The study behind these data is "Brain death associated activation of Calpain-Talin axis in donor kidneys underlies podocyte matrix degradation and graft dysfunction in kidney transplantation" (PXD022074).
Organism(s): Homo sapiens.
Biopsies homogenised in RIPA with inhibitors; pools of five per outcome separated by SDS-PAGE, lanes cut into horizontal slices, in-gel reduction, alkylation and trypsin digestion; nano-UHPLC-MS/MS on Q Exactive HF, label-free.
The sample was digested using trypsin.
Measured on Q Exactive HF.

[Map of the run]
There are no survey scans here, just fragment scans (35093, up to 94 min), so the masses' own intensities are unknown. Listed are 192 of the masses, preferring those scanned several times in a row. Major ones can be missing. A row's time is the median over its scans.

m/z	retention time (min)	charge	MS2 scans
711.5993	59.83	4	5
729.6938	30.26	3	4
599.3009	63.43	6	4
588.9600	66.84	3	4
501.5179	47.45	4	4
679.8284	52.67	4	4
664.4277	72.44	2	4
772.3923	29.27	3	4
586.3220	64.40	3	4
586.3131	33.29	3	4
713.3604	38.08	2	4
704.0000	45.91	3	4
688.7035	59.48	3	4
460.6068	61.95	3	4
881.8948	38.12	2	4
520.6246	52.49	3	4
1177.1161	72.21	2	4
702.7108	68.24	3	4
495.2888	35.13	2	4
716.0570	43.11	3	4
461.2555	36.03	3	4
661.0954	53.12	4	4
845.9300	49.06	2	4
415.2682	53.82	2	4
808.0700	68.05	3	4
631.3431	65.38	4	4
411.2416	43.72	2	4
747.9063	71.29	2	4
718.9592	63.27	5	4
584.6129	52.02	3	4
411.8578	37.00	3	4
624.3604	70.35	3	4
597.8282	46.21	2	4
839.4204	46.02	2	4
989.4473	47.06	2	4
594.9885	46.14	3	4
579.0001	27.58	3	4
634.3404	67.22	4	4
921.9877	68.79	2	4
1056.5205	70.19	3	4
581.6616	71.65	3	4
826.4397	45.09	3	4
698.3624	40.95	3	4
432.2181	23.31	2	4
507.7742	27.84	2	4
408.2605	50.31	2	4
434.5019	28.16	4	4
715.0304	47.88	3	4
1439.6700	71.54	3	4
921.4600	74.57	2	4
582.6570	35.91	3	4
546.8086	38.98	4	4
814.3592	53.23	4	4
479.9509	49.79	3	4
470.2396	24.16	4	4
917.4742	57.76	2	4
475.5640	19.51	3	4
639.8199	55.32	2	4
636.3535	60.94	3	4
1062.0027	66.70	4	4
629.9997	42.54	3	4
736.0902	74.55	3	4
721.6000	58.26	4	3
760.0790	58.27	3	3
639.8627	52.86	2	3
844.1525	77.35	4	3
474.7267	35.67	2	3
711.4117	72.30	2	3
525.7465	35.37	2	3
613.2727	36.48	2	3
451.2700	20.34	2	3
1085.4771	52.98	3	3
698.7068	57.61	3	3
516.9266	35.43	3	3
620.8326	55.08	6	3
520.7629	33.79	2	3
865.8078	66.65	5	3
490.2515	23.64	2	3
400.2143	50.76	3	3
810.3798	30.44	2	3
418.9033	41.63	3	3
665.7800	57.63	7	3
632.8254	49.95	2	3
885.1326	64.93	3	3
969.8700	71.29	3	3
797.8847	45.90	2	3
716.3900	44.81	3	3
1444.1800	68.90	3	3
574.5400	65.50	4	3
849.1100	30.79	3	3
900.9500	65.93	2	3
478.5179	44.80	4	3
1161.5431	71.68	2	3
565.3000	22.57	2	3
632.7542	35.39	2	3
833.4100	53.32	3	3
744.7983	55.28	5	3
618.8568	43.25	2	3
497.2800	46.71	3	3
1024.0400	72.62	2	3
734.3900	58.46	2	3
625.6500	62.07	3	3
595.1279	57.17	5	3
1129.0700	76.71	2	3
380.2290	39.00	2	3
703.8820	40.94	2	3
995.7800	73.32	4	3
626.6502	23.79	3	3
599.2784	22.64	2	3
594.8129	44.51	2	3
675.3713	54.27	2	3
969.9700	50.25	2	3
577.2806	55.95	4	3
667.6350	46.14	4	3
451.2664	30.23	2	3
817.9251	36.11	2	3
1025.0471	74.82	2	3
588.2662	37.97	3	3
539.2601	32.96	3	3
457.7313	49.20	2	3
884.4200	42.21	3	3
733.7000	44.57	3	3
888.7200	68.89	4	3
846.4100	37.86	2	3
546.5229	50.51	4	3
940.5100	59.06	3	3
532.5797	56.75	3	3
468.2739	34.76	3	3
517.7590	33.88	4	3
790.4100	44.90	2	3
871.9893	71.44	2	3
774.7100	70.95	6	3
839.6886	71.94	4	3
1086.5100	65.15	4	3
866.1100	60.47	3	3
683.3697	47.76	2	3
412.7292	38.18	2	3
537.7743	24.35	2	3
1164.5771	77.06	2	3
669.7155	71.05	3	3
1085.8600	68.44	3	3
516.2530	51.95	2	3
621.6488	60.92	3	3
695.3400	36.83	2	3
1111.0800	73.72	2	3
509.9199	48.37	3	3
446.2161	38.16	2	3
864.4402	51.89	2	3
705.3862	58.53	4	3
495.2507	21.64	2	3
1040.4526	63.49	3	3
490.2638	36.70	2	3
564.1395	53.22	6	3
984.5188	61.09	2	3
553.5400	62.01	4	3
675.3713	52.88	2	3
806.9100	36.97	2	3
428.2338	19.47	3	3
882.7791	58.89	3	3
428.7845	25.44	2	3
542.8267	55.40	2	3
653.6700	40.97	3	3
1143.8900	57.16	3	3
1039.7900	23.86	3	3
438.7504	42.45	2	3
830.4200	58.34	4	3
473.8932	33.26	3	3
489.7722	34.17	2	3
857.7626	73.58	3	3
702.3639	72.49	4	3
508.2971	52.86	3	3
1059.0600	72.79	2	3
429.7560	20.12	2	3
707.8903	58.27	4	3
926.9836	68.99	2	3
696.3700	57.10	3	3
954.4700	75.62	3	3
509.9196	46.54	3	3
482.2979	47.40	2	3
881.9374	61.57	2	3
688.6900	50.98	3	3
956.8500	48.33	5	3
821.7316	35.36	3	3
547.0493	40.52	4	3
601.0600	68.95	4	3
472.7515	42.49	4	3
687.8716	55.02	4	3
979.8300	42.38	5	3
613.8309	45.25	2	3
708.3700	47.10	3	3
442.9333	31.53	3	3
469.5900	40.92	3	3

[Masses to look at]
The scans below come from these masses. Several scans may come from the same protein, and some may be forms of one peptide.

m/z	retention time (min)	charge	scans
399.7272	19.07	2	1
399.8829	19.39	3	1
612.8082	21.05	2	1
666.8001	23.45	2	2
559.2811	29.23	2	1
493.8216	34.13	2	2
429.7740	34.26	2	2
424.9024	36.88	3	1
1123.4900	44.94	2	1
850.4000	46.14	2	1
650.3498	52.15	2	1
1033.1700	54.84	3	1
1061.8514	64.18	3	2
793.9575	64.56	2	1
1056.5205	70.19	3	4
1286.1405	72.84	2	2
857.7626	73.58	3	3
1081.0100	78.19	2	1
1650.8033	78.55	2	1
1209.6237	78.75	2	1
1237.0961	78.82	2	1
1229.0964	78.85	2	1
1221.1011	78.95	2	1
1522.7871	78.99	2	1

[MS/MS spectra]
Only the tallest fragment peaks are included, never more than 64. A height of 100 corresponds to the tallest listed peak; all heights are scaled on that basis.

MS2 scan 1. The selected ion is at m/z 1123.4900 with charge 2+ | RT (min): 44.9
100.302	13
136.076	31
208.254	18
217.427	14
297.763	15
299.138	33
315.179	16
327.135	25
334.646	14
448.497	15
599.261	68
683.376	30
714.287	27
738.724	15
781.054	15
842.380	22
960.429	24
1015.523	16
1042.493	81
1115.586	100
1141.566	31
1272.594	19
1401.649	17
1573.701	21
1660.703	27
Annotation:
- 599.26: y(4)
- 714.29: y(5) +D
- 842.38: y(6) +K
- 1042.49: y(8) +SL
- 1141.57: y(9) +V
- 1272.59: y(10) +M
- 1401.65: y(11) +E
- 1573.70: y(13) +GD
- 1660.70: y(14) +S
- 960.43: y(17)++ +TSA
- 327.14: b(2) +YY
- 299.14: a(2)
- 136.08: imm. Y
Interpretation: YYTSASGDEMVSLKDYC[Carbamidomethyl]TR (prob. 0.99)
From: Heat shock protein HSP 90-alpha (HSP90AA1, P07900)

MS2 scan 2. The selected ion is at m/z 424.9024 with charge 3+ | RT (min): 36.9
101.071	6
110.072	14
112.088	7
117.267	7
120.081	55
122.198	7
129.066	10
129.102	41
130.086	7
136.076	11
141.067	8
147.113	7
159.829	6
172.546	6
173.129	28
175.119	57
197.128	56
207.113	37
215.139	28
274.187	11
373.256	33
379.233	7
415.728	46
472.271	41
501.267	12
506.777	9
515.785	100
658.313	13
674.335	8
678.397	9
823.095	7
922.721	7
Annotation:
- 175.12: y(1) +R
- 274.19: y(2) +V
- 373.26: y(3) +V
- 415.73: y(7)++
- 472.27: y(8)++ +L
- 515.79: y(9)++ +S
- 506.78: y(9)-H2O++
- 215.14: a(2)
- 112.09: imm. R-NH3
Interpretation: ELSLREGDVVR (prob. 0.99)
From: Guanine nucleotide exchange factor VAV2 (VAV2, P52735)

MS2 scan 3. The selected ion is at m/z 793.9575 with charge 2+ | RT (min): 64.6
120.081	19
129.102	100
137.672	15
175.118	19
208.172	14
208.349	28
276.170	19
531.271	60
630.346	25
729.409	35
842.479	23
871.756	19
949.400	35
Annotation:
- 175.12: y(1) +R
- 531.27: y(4) +PMQ
- 630.35: y(5) +V
- 729.41: y(6) +V
- 842.48: y(7) +L
- 276.17: b(2) +FK
- 120.08: imm. F
Interpretation: FKLQDLLVVPMQR (prob. 0.98)
From: Guanine nucleotide exchange factor VAV2 (VAV2, P52735)

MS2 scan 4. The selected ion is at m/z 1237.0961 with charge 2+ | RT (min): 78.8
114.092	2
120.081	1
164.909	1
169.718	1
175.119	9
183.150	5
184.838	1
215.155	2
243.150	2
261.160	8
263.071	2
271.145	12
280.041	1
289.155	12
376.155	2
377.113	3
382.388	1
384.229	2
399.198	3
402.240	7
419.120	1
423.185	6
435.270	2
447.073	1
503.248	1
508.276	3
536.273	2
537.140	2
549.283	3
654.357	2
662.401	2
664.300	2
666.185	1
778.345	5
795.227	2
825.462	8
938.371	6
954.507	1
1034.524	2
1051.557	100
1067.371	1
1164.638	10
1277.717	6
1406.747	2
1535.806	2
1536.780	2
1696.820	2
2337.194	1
Annotation:
- 175.12: y(1) +R
- 435.27: y(3) +FI
- 662.40: y(5) +LN
- 825.46: y(6) +Y
- 954.51: y(7) +E
- 1051.56: y(8) +P
- 1164.64: y(9) +I
- 1277.72: y(10) +L
- 1406.75: y(11) +E
- 1535.81: y(12) +E
- 289.16: b(2) +[Acetyl]-VF
- 402.24: b(3) +I
- 549.28: b(4) +M[Oxidation]
- 664.30: b(5) +D
- 778.35: b(6) +N
- 938.37: b(7) +C[Carbamidomethyl]
- 1034.52: y(8)-NH3
- 271.15: b(2)-H2O
- 384.23: b(3)-H2O
- 114.09: a(1)
- 261.16: a(2)
- 263.07: internal M[Oxidation]D
- 376.16: internal IM[Oxidation]D
- 377.11: internal M[Oxidation]DN
- 419.12: internal C[Carbamidomethyl]EE
- 503.25: internal IPEY
- 537.14: internal M[Oxidation]DNC[Carbamidomethyl]
- 120.08: imm. F
Interpretation: [Acetyl]-VFIM[Oxidation]DNC[Carbamidomethyl]EELIPEYLNFIR (prob. 0.90)
From: Heat shock protein HSP 90-alpha (HSP90AA1, P07900)

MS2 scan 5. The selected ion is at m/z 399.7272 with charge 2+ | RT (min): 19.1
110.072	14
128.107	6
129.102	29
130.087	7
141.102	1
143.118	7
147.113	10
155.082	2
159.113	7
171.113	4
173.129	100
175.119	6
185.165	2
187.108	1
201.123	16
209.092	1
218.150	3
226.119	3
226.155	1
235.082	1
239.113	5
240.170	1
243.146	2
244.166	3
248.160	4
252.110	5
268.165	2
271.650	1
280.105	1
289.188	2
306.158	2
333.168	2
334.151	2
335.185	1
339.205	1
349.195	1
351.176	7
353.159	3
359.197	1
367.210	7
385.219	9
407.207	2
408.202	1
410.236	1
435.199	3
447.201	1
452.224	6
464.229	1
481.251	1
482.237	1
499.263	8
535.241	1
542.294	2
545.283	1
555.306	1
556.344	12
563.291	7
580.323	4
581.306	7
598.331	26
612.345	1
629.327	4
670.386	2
Annotation:
- 147.11: y(1) +K
- 248.16: y(2) +T
- 385.22: y(3) +H
- 499.26: y(4) +N
- 598.33: y(5) +V
- 201.12: b(2) +SI
- 129.10: y(1)-H2O
- 130.09: y(1)-NH3
- 367.21: y(3)-H2O
- 481.25: y(4)-H2O
- 482.24: y(4)-NH3
- 580.32: y(5)-H2O
- 581.31: y(5)-NH3
- 173.13: a(2)
- 239.11: internal HT
- 252.11: internal NH
- 351.18: internal VNH
- 353.16: internal NHT
- 452.22: internal VNHT
- 110.07: imm. H
Interpretation: SIVNHTK (prob. 0.98)
From: Guanine nucleotide exchange factor VAV2 (VAV2, P52735)

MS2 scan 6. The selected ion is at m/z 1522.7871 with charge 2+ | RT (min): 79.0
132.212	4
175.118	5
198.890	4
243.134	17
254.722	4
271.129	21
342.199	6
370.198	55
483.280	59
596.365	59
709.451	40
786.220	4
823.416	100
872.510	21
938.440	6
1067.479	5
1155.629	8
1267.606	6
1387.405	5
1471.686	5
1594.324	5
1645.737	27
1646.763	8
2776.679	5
Annotation:
- 175.12: y(1) +R
- 823.42: y(7)
- 938.44: y(8) +D
- 1067.48: y(9) +E
- 1267.61: y(11) +SL
- 1471.69: y(13) +GF
- 1645.74: y(15) +SS
- 271.13: b(2) +[Acetyl]-DL
- 370.20: b(3) +V
- 483.28: b(4) +I
- 596.37: b(5) +L
- 709.45: b(6) +L
- 872.51: b(7) +Y
- 1155.63: b(10)-H2O
- 243.13: a(2)
- 342.20: a(3)
Interpretation: [Acetyl]-DLVILLYETALLSSGFSLEDPQTHANR (prob. 0.90)
From: Heat shock protein HSP 90-alpha (HSP90AA1, P07900)

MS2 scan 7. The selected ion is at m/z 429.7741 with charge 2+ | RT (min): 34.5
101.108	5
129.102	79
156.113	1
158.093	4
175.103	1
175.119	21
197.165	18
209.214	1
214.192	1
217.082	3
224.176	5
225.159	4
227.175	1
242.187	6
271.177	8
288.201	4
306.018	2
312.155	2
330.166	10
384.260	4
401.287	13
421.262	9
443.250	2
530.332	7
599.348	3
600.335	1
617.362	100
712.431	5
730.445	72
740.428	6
Annotation:
- 175.12: y(1) +R
- 288.20: y(2) +L
- 401.29: y(3) +L
- 530.33: y(4) +E
- 617.36: y(5) +S
- 730.45: y(6) +L
- 242.19: b(2) +KL
- 158.09: y(1)-NH3
- 271.18: y(2)-NH3
- 384.26: y(3)-NH3
- 599.35: y(5)-H2O
- 600.34: y(5)-NH3
- 712.43: y(6)-H2O
- 224.18: b(2)-H2O
- 225.16: b(2)-NH3
- 101.11: a(1)
- 214.19: a(2)
- 421.26: parent-NH3++
- 217.08: internal SE
- 227.18: internal LL
- 312.16: internal LSE-H2O
- 330.17: internal LSE
- 443.25: internal LSEL
Interpretation: KLSELLR (prob. 0.99)
From: Heat shock protein HSP 90-alpha (HSP90AA1, P07900)

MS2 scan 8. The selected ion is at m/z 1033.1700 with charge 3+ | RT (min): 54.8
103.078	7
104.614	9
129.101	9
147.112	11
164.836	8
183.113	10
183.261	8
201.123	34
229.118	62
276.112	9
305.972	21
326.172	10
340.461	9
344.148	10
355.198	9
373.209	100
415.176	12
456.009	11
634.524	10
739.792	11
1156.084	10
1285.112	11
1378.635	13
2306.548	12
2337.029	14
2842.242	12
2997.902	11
Annotation:
- 147.11: y(1) +K
- 373.21: y(3) +PE
- 1156.08: y(20)++
- 1285.11: y(22)++ +EE
- 229.12: b(2) +ID
- 129.10: y(1)-H2O
- 355.20: y(3)-H2O
- 201.12: a(2)
- 326.17: internal VPE
Interpretation: IDLDAEEENIQEGPKETIEIETQVPEK via the M+1 peak (prob. 0.35); IDLDAEEEN[Deamidated]IQEGPKETIEIETQVPEK (prob. 0.15); something else (prob. 0.50)
From: Sodium/glucose cotransporter 1 (SLC5A1, P13866), if the peptide is right

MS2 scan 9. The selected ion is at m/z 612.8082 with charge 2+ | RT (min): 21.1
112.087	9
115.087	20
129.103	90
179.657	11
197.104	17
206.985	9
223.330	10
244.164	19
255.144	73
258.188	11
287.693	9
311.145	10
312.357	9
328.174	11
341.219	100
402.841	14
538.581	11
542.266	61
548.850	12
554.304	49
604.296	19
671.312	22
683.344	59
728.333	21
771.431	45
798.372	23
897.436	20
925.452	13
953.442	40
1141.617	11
Annotation:
- 554.30: y(5)
- 683.34: y(6) +E
- 798.37: y(7) +D
- 897.44: y(8) +V
- 328.17: b(4)
- 542.27: b(6) +VD
- 671.31: b(7) +E
- 728.33: b(8) +G
- 953.44: b(10) +PQ
- 255.14: y(2)-NH3
- 311.15: b(4)-NH3
- 925.45: a(10)
- 604.30: parent-NH3++
- 112.09: imm. R-NH3
Interpretation: GGGRVDEGPQPR (prob. 0.99)
From: Opioid growth factor receptor (OGFR, Q9NZT2)

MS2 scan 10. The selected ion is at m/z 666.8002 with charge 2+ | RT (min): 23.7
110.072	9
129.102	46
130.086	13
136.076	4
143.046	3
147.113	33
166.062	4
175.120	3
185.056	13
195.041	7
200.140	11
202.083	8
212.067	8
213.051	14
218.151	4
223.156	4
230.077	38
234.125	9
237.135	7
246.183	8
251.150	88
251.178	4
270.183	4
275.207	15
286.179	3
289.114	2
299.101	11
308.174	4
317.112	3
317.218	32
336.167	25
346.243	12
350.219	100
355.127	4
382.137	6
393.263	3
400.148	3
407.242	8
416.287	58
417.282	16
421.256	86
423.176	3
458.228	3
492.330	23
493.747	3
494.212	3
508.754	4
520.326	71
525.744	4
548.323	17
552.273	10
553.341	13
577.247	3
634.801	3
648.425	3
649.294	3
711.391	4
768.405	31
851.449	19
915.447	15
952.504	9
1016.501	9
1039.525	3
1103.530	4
Annotation:
- 147.11: y(1) +K
- 275.21: y(2) +K
- 346.24: y(3) +A
- 417.28: y(4) +A
- 548.32: y(5) +M
- 711.39: y(6) +Y
- 768.41: y(7) +G
- 915.45: y(8) +M[Oxidation]
- 458.23: y(8)++
- 1016.50: y(9) +T
- 508.75: y(9)++
- 1103.53: y(10) +S
- 552.27: y(10)++
- 230.08: b(2) +DN
- 317.11: b(3) +S
- 129.10: y(1)-H2O
- 130.09: y(1)-NH3
- 851.45: y(8)-CH4SO
- 1039.53: y(10)-CH4SO
- 212.07: b(2)-H2O
- 213.05: b(2)-NH3
- 299.10: b(3)-H2O
- 400.15: b(4)-H2O
- 202.08: a(2)
- 289.11: a(3)
- 634.80: parent-CH4SO++
- 136.08: imm. Y
Interpretation: DNSTM[Oxidation]GYMAAKK (prob. 0.99)
From: Heat shock protein HSP 90-alpha (HSP90AA1, P07900)

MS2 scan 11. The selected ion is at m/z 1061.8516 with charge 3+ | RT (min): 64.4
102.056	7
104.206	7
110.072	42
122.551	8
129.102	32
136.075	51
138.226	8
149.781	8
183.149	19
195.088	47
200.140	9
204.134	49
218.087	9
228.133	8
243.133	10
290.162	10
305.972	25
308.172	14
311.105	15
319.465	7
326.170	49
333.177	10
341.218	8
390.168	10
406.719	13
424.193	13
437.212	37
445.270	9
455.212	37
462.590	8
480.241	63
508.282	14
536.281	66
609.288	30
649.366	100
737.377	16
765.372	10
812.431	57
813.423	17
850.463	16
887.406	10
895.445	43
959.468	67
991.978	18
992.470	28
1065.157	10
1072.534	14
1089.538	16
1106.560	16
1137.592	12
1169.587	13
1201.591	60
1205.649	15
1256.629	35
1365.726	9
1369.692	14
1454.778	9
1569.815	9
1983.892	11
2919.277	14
Annotation:
- 204.13: y(2) +GK
- 333.18: y(3) +E
- 480.24: y(4) +F
- 609.29: y(5) +E
- 737.38: y(6) +K
- 850.46: y(7) +L
- 1205.65: y(10) +VQQ
- 991.98: y(16)++
- 195.09: b(2) +HG
- 308.17: b(3) +L
- 437.21: b(4) +E
- 536.28: b(5) +V
- 649.37: b(6) +I
- 812.43: b(7) +Y
- 406.72: b(7)++
- 959.47: b(8) +M[Oxidation]
- 1072.53: b(9) +I
- 1201.59: b(10) +E
- 129.10: y(1)-H2O
- 290.16: b(3)-H2O
- 1137.59: b(10)-CH4SO
- 200.14: internal VQ-CO
- 228.13: internal VQ
- 243.13: internal LE
- 311.11: internal YM[Oxidation]
- 326.17: internal PID
- 390.17: internal M[Oxidation]IE
- 455.21: internal EPID
- 102.06: imm. E
- 110.07: imm. H
- 136.08: imm. Y
Interpretation: HGLEVIYM[Oxidation]IEPIDEYC[Carbamidomethyl]VQQLKEFEGK (prob. 0.99)
From: Heat shock protein HSP 90-alpha (HSP90AA1, P07900)

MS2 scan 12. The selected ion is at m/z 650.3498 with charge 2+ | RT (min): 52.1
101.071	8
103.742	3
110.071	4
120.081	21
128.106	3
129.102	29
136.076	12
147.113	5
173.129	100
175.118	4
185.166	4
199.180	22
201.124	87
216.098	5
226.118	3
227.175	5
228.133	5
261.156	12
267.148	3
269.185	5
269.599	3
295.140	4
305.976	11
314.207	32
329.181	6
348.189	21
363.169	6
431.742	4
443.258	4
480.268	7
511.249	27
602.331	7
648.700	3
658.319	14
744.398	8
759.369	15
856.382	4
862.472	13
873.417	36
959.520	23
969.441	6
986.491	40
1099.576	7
Annotation:
- 147.11: y(1) +K
- 261.16: y(2) +N
- 348.19: y(3) +S
- 511.25: y(4) +Y
- 658.32: y(5) +F
- 759.37: y(6) +T
- 873.42: y(7) +N
- 986.49: y(8) +I
- 1099.58: y(9) +I
- 201.12: b(2) +SL
- 314.21: b(3) +I
- 129.10: y(1)-H2O
- 856.38: y(7)-NH3
- 173.13: a(2)
- 199.18: internal LI-CO
- 216.10: internal NT
- 227.18: internal LI
- 228.13: internal IN
- 329.18: internal INT
- 363.17: internal NTF
- 120.08: imm. F
- 136.08: imm. Y
Interpretation: SLIINTFYSNK (prob. 0.99)
From: Heat shock protein HSP 90-alpha (HSP90AA1, P07900) (or a close relative)

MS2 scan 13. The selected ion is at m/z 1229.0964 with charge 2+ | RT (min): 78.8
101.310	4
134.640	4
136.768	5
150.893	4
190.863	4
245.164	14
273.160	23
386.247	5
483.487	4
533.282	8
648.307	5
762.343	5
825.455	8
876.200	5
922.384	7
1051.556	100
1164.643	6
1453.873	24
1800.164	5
Compared with scan 4, the neutral mass is about 16.00 Da lighter. Shared peaks include scan 4's y(6), y(8) and y(9). Shifted by that mass: scan 4's b(2) to 273.16, b(3) to 386.25, b(4) to 533.28, b(5) to 648.31, b(6) to 762.34.
Annotation:
- 825.46: y(6)
- 1051.56: y(8) +PE
- 1164.64: y(9) +I
- 273.16: b(2) +[Delta:H(2)C(2)]-VF
- 386.25: b(3) +I
- 533.28: b(4) +M[Oxidation]
- 648.31: b(5) +D
- 762.34: b(6) +N
- 922.38: b(7) +C[Carbamidomethyl]
- 245.16: a(2)
Interpretation: [Delta:H(2)C(2)]-VFIM[Oxidation]DNC[Carbamidomethyl]EELIPEYLNFIR (prob. 0.90)
From: Heat shock protein HSP 90-alpha (HSP90AA1, P07900)

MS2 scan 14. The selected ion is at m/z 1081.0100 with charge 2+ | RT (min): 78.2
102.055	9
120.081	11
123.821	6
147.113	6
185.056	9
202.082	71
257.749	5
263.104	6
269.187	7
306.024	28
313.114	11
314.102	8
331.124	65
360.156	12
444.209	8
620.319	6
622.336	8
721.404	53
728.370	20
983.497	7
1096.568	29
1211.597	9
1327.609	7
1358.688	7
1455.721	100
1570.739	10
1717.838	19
Annotation:
- 147.11: y(1) +K
- 622.34: y(5)
- 721.40: y(6) +V
- 983.50: y(8) +FD
- 1096.57: y(9) +L
- 1211.60: y(10) +D
- 1358.69: y(11) +F
- 1455.72: y(12) +P
- 728.37: y(12)++
- 1570.74: y(13) +D
- 1717.84: y(14) +F
- 202.08: b(2) +NS
- 331.12: b(3) +E
- 444.21: b(4) +L
- 185.06: b(2)-NH3
- 313.11: b(3)-H2O
- 314.10: b(3)-NH3
- 263.10: internal FD
- 360.16: internal FDP
- 102.06: imm. E
- 120.08: imm. F
Interpretation: NSELFDPFDLFDVRDFGK (prob. 0.90)
From: Guanine nucleotide exchange factor VAV2 (VAV2, P52735)

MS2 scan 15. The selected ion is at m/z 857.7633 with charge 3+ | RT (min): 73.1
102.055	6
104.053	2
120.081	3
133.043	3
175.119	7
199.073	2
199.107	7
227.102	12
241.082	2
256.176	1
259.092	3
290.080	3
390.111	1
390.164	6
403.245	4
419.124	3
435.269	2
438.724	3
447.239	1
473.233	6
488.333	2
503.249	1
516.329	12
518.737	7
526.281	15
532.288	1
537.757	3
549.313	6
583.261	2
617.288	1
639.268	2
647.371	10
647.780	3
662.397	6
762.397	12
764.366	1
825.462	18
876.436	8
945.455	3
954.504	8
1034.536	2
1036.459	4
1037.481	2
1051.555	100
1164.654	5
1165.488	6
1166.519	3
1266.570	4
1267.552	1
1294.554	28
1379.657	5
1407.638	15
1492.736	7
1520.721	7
Compared with scan 4, the neutral mass is about 98.09 Da heavier. Recurring here: scan 4's y(1), y(3), y(5), y(6), y(7) and y(8). Shifted by that mass: scan 4's b(4) to 647.37 (b(5) here), b(5) to 762.40 (b(6) here), b(6) to 876.44 (b(7) here).
Annotation:
- 175.12: y(1) +R
- 435.27: y(3) +FI
- 549.31: y(4) +N
- 662.40: y(5) +L
- 825.46: y(6) +Y
- 954.50: y(7) +E
- 1051.56: y(8) +P
- 526.28: y(8)++
- 256.18: b(2) +RV
- 403.25: b(3) +F
- 516.33: b(4) +I
- 647.37: b(5) +M
- 762.40: b(6) +D
- 876.44: b(7) +N
- 438.72: b(7)++
- 518.74: b(8)++ +C[Carbamidomethyl]
- 583.26: b(9)++ +E
- 1294.55: b(10) +E
- 647.78: b(10)++
- 1407.64: b(11) +L
- 1520.72: b(12) +I
- 532.29: y(4)-NH3
- 1034.54: y(8)-NH3
- 120.08: b(2)-NH3++
- 639.27: b(10)-NH3++
- 488.33: a(4)
- 1492.74: a(12)
- 199.11: internal PE-CO
- 227.10: internal PE
- 241.08: internal EE-H2O
- 259.09: internal EE
- 290.08: internal C[Carbamidomethyl]E
- 390.16: internal PEY
- 419.12: internal C[Carbamidomethyl]EE
- 503.25: internal IPEY
- 617.29: internal PEYLN
- 102.06: imm. E
- 104.05: imm. M
- 133.04: imm. C(cam)
Interpretation: RVFIMDNC[Carbamidomethyl]EELIPEYLNFIR (prob. 0.99)
From: Heat shock protein HSP 90-alpha (HSP90AA1, P07900)

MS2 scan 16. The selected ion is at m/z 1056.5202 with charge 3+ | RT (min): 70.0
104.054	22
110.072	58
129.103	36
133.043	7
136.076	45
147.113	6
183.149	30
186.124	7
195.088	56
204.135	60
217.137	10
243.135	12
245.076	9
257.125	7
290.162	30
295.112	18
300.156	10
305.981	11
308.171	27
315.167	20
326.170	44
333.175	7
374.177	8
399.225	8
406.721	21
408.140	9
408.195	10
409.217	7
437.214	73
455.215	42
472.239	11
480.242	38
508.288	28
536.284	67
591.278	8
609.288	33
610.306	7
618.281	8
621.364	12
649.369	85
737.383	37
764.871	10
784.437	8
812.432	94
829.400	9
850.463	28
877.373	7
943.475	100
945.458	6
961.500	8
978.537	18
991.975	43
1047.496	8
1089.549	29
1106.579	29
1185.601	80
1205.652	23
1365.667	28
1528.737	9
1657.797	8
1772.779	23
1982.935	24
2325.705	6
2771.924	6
Compared with scan 11, this peptide measures about 15.99 Da lighter. Shared peaks include scan 11's y(2), y(3), y(4), y(5), y(6), y(7), y(10) and y(16)++. Shifted by that mass: scan 11's b(8) to 943.48, b(10) to 1185.60.
Annotation:
- 147.11: y(1) +K
- 204.14: y(2) +G
- 333.18: y(3) +E
- 480.24: y(4) +F
- 609.29: y(5) +E
- 737.38: y(6) +K
- 850.46: y(7) +L
- 978.54: y(8) +Q
- 1106.58: y(9) +Q
- 1205.65: y(10) +V
- 1365.67: y(11) +C[Carbamidomethyl]
- 1528.74: y(12) +Y
- 764.87: y(12)++
- 1657.80: y(13) +E
- 829.40: y(13)++
- 1982.94: y(16) +PID
- 991.98: y(16)++
- 195.09: b(2) +HG
- 308.17: b(3) +L
- 437.21: b(4) +E
- 536.28: b(5) +V
- 649.37: b(6) +I
- 812.43: b(7) +Y
- 406.72: b(7)++
- 943.48: b(8) +M
- 472.24: b(8)++
- 1185.60: b(10) +IE
- 129.10: y(1)-H2O
- 186.12: y(2)-H2O
- 315.17: y(3)-H2O
- 591.28: y(5)-H2O
- 961.50: y(8)-NH3
- 1089.55: y(9)-NH3
- 1047.50: y(17)-H2O++
- 290.16: b(3)-H2O
- 409.22: a(4)
- 508.29: a(5)
- 784.44: a(7)
- 243.14: internal LE
- 245.08: internal DE
- 257.13: internal QQ
- 295.11: internal YM
- 300.16: internal GLE
- 326.17: internal PID
- 374.18: internal MIE
- 399.23: internal GLEV
- 408.14: internal DEY
- 408.20: internal IYM
- 455.22: internal EPID
- 618.28: internal PIDEY
- 104.05: imm. M
- 110.07: imm. H
- 133.04: imm. C(cam)
- 136.08: imm. Y
Interpretation: HGLEVIYMIEPIDEYC[Carbamidomethyl]VQQLKEFEGK (prob. 0.99)
From: Heat shock protein HSP 90-alpha (HSP90AA1, P07900)

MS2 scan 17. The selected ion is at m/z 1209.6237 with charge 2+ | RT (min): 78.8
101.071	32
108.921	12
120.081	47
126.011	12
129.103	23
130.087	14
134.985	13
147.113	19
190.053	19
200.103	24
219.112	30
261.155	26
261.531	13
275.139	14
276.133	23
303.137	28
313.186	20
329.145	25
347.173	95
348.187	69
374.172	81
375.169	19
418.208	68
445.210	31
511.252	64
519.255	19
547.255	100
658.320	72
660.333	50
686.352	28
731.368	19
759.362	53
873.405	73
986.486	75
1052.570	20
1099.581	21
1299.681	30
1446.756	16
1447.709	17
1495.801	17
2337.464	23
Against scan 12, this peptide measures about 1118.55 Da heavier. Shared peaks include scan 12's y(2), y(3), y(4), y(5), y(6), y(7), y(8) and y(9).
Annotation:
- 147.11: y(1) +K
- 261.16: y(2) +N
- 348.19: y(3) +S
- 511.25: y(4) +Y
- 658.32: y(5) +F
- 759.36: y(6) +T
- 873.41: y(7) +N
- 986.49: y(8) +I
- 1099.58: y(9) +I
- 1299.68: y(11) +SL
- 1446.76: y(12) +M[Oxidation]
- 219.11: b(2) +AF
- 347.17: b(3) +Q
- 418.21: b(4) +A
- 547.26: b(5) +E
- 660.33: b(6) +I
- 731.37: b(7) +A
- 129.10: y(1)-H2O
- 130.09: y(1)-NH3
- 519.26: a(5)
- 200.10: internal QA
- 276.13: internal FQ
- 313.19: internal IAQ
- 329.15: internal QAE
- 101.07: imm. Q
- 120.08: imm. F
Interpretation: AFQAEIAQLM[Oxidation]SLIINTFYSNK (prob. 0.99)
From: Heat shock protein HSP 90-alpha (HSP90AA1, P07900) (or a close relative)

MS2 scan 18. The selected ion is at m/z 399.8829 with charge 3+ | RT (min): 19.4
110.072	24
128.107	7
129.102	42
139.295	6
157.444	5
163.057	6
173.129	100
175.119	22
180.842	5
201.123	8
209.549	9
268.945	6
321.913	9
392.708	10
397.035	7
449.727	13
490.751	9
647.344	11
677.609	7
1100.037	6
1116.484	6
Annotation:
- 175.12: y(1) +R
- 647.34: y(5)
- 392.71: y(6)++ +H
- 449.73: y(7)++ +N
- 201.12: b(2) +SI
- 490.75: y(8)-NH3++
- 173.13: a(2)
- 110.07: imm. H
Interpretation: SIVNHTKQDR (prob. 0.99)
From: Guanine nucleotide exchange factor VAV2 (VAV2, P52735)

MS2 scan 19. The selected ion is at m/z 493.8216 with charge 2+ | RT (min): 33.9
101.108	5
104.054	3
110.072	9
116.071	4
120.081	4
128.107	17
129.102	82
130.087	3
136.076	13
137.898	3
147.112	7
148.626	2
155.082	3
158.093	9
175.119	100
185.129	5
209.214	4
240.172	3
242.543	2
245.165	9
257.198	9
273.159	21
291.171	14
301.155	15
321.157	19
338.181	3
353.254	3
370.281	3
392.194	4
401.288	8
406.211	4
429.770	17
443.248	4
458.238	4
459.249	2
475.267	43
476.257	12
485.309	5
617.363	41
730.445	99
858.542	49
Against scan 7, this peptide measures about 128.10 Da heavier. Shared peaks include scan 7's y(1), y(3), y(5) and y(6). Moved by the same mass: scan 7's b(2) to 370.28 (b(3) here).
Annotation:
- 175.12: y(1) +R
- 401.29: y(3) +LL
- 617.36: y(5) +SE
- 730.45: y(6) +L
- 858.54: y(7) +K
- 429.77: y(7)++
- 257.20: b(2) +KK
- 370.28: b(3) +L
- 158.09: y(1)-NH3
- 240.17: b(2)-NH3
- 353.25: b(3)-NH3
- 101.11: a(1)
- 485.31: parent-NH3++
- 443.25: internal LSEL
Interpretation: KKLSELLR (prob. 0.99)
From: Heat shock protein HSP 90-alpha (HSP90AA1, P07900)

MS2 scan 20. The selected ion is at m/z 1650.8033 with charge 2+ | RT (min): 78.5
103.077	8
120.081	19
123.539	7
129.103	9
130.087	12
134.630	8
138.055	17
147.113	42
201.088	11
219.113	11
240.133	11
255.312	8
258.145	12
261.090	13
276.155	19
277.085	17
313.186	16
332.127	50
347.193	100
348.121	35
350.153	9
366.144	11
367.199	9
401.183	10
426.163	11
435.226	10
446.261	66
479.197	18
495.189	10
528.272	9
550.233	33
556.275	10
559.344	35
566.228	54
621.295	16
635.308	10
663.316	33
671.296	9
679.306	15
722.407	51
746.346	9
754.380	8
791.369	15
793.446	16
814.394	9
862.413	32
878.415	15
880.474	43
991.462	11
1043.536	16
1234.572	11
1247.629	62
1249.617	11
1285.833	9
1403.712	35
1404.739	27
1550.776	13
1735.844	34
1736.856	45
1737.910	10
Annotation:
- 147.11: y(1) +K
- 276.16: y(2) +E
- 347.19: y(3) +A
- 446.26: y(4) +V
- 559.34: y(5) +L
- 722.41: y(6) +Y
- 793.45: y(7) +A
- 880.47: y(8) +S
- 1043.54: y(9) +Y
- 1247.63: y(11) +GF
- 1403.71: y(13) +GV
- 1550.78: y(14) +F
- 1735.84: y(16) +GQ
- 219.11: b(2) +AF
- 350.15: b(3) +M
- 479.20: b(4) +E
- 550.23: b(5) +A
- 663.32: b(6) +L
- 791.37: b(7) +Q
- 862.41: b(8) +A
- 129.10: y(1)-H2O
- 130.09: y(1)-NH3
- 258.15: y(2)-H2O
- 201.09: internal EA
- 261.09: internal ME
- 313.19: internal ALQ
- 332.13: internal MEA
- 435.23: internal SAYL
- 120.08: imm. F
- 1736.86: y(16) isotope
Interpretation: AFMEALQAGADISM[Oxidation]IGQFGVGFYSAYLVAEK (prob. 0.98)
From: Heat shock protein HSP 90-alpha (HSP90AA1, P07900) (or a close relative)

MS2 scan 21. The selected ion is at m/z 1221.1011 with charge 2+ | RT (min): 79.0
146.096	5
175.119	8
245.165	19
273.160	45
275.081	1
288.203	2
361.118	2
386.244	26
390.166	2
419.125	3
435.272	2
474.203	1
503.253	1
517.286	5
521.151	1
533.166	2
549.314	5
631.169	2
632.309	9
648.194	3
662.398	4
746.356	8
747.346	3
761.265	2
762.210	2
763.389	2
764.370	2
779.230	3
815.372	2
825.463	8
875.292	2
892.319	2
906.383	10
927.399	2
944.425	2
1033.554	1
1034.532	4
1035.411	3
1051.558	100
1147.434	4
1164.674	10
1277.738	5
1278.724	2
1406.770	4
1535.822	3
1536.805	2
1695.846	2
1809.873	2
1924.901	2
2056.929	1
Against scan 13, this peptide measures about 15.99 Da lighter. The peaks in common include that scan's b(2), b(3), y(6) and y(8). Moved by the same mass: scan 13's b(4) to 517.29, b(5) to 632.31, b(6) to 746.36, b(7) to 906.38.
Annotation:
- 175.12: y(1) +R
- 288.20: y(2) +I
- 435.27: y(3) +F
- 549.31: y(4) +N
- 662.40: y(5) +L
- 825.46: y(6) +Y
- 1051.56: y(8) +PE
- 1277.74: y(10) +LI
- 1406.77: y(11) +E
- 1535.82: y(12) +E
- 1695.85: y(13) +C[Carbamidomethyl]
- 1809.87: y(14) +N
- 1924.90: y(15) +D
- 273.16: b(2) +[Delta:H(2)C(2)]-VF
- 386.24: b(3) +I
- 517.29: b(4) +M
- 632.31: b(5) +D
- 746.36: b(6) +N
- 906.38: b(7) +C[Carbamidomethyl]
- 1033.55: y(8)-H2O
- 1034.53: y(8)-NH3
- 1147.43: b(9)-NH3
- 245.17: a(2)
- 275.08: internal NC[Carbamidomethyl]
- 361.12: internal MDN
- 390.17: internal PEY
- 419.13: internal C[Carbamidomethyl]EE
- 474.20: internal IMDN
- 503.25: internal IPEY
- 521.15: internal MDNC[Carbamidomethyl]
- 533.17: internal NC[Carbamidomethyl]EE
Interpretation: [Delta:H(2)C(2)]-VFIMDNC[Carbamidomethyl]EELIPEYLNFIR (prob. 0.90)
From: Heat shock protein HSP 90-alpha (HSP90AA1, P07900)

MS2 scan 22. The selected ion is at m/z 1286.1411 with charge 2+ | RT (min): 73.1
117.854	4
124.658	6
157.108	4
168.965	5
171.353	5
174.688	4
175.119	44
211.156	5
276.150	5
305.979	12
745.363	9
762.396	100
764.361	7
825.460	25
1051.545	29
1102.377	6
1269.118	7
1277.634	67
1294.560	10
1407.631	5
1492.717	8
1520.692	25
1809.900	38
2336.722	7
The same neutral mass as scan 15, in a different charge state and at about the same time. The peaks in common include scan 15's b(6), b(10), b(11), y(1), y(6) and y(8).
Annotation:
- 175.12: y(1) +R
- 825.46: y(6)
- 1051.55: y(8) +PE
- 1809.90: y(14)
- 762.40: b(6)
- 1294.56: b(10)
- 1407.63: b(11) +L
- 157.11: y(1)-H2O
- 745.36: b(6)-NH3
- 1277.63: parent-NH3++
- 764.36: internal PEYLNF
Interpretation: RVFIMDNC[Carbamidomethyl]EELIPEYLNFIR (prob. 0.90)
From: Heat shock protein HSP 90-alpha (HSP90AA1, P07900)

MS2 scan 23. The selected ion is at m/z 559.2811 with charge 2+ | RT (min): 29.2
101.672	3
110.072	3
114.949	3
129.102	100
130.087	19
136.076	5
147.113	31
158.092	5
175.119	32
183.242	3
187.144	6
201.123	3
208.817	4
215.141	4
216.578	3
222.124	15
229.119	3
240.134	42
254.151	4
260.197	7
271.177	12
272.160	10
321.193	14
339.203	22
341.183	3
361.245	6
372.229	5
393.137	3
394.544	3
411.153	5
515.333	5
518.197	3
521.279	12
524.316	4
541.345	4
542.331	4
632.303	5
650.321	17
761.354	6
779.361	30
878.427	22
Annotation:
- 147.11: y(1) +K
- 260.20: y(2) +L
- 361.25: y(3) +T
- 521.28: y(4) +C[Carbamidomethyl]
- 650.32: y(5) +E
- 779.36: y(6) +E
- 878.43: y(7) +V
- 240.13: b(2) +[Gln->pyro-Glu]-QK
- 339.20: b(3) +V
- 129.10: y(1)-H2O
- 130.09: y(1)-NH3
- 632.30: y(5)-H2O
- 761.35: y(6)-H2O
- 222.12: b(2)-H2O
- 321.19: b(3)-H2O
- 187.14: internal TL-CO
- 201.12: internal VE-CO
- 215.14: internal TL
- 229.12: internal VE
Interpretation: [Gln->pyro-Glu]-QKVEEC[Carbamidomethyl]TLK (prob. 0.99)
From: Guanine nucleotide exchange factor VAV2 (VAV2, P52735)

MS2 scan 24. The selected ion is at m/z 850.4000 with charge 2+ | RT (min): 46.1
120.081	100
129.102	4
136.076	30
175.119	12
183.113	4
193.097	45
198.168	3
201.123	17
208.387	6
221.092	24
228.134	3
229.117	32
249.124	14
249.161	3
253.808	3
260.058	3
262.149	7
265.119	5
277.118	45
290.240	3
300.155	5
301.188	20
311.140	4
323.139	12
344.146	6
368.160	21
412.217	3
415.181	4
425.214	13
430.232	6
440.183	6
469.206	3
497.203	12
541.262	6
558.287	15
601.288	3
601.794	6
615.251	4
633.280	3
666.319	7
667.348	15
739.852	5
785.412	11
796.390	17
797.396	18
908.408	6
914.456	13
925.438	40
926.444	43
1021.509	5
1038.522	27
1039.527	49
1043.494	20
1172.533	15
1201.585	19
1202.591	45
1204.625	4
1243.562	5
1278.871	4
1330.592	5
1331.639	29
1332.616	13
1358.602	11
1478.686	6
Annotation:
- 301.19: y(3) +GPK
- 430.23: y(4) +E
- 558.29: y(5) +Q
- 785.41: y(7) +NI
- 914.46: y(8) +E
- 1043.49: y(9) +E
- 1172.53: y(10) +E
- 1243.56: y(11) +A
- 1358.60: y(12) +D
- 229.12: b(2) +ID
- 129.10: y(1)-H2O
- 412.22: y(4)-H2O
- 541.26: y(5)-NH3
- 201.12: a(2)
Interpretation: IDLDAEEENIQEGPK (prob. 0.90)
From: Sodium/glucose cotransporter 1 (SLC5A1, P13866)

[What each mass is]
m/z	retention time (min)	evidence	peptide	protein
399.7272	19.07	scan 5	SIVNHTK	VAV2
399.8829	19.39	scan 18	SIVNHTKQDR	VAV2
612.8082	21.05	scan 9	GGGRVDEGPQPR	OGFR
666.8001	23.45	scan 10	DNSTM[Oxidation]GYMAAKK	HSP90AA1
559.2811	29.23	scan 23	[Gln->pyro-Glu]-QKVEEC[Carbamidomethyl]TLK	VAV2
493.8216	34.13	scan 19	KKLSELLR	HSP90AA1
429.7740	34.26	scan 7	KLSELLR	HSP90AA1
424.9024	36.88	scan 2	ELSLREGDVVR	VAV2
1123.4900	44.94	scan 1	YYTSASGDEMVSLKDYC[Carbamidomethyl]TR	HSP90AA1
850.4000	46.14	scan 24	IDLDAEEENIQEGPK	SLC5A1
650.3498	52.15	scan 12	SLIINTFYSNK	HSP90AA1 (or a close relative)
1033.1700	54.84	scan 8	IDLDAEEENIQEGPKETIEIETQVPEK via the M+1 peak (only a guess)	SLC5A1, if the peptide is right
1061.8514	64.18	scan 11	HGLEVIYM[Oxidation]IEPIDEYC[Carbamidomethyl]VQQLKEFEGK	HSP90AA1
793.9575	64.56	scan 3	FKLQDLLVVPMQR	VAV2
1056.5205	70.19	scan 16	HGLEVIYMIEPIDEYC[Carbamidomethyl]VQQLKEFEGK	HSP90AA1
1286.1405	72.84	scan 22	RVFIMDNC[Carbamidomethyl]EELIPEYLNFIR	HSP90AA1
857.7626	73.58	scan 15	RVFIMDNC[Carbamidomethyl]EELIPEYLNFIR	HSP90AA1
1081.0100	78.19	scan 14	NSELFDPFDLFDVRDFGK	VAV2
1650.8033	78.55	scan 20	AFMEALQAGADISM[Oxidation]IGQFGVGFYSAYLVAEK	HSP90AA1 (or a close relative)
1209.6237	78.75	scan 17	AFQAEIAQLM[Oxidation]SLIINTFYSNK	HSP90AA1 (or a close relative)
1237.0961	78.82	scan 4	[Acetyl]-VFIM[Oxidation]DNC[Carbamidomethyl]EELIPEYLNFIR	HSP90AA1
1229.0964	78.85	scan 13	[Delta:H(2)C(2)]-VFIM[Oxidation]DNC[Carbamidomethyl]EELIPEYLNFIR	HSP90AA1
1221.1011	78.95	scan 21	[Delta:H(2)C(2)]-VFIMDNC[Carbamidomethyl]EELIPEYLNFIR	HSP90AA1
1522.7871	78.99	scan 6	[Acetyl]-DLVILLYETALLSSGFSLEDPQTHANR	HSP90AA1

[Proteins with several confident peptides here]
- Scans 1, 4, 6, 7, 10, 11, 12, 13, 15, 16, 17, 19, 20, 21 and 22: 11 peptides of Heat shock protein HSP 90-alpha (HSP90AA1, P07900). These scans cover residues 21-41, 117-147, 367-386, 457-483, 514-539, 621-632 and 661-687 of its 732 residues. 3 of the peptides could also come from a close relative.
- Scans 2, 3, 5, 14, 18 and 23: 6 peptides of Guanine nucleotide exchange factor VAV2 (VAV2, P52735). These scans cover residues 90-107, 309-317, 323-335, 416-425 and 834-844 of its 878 residues.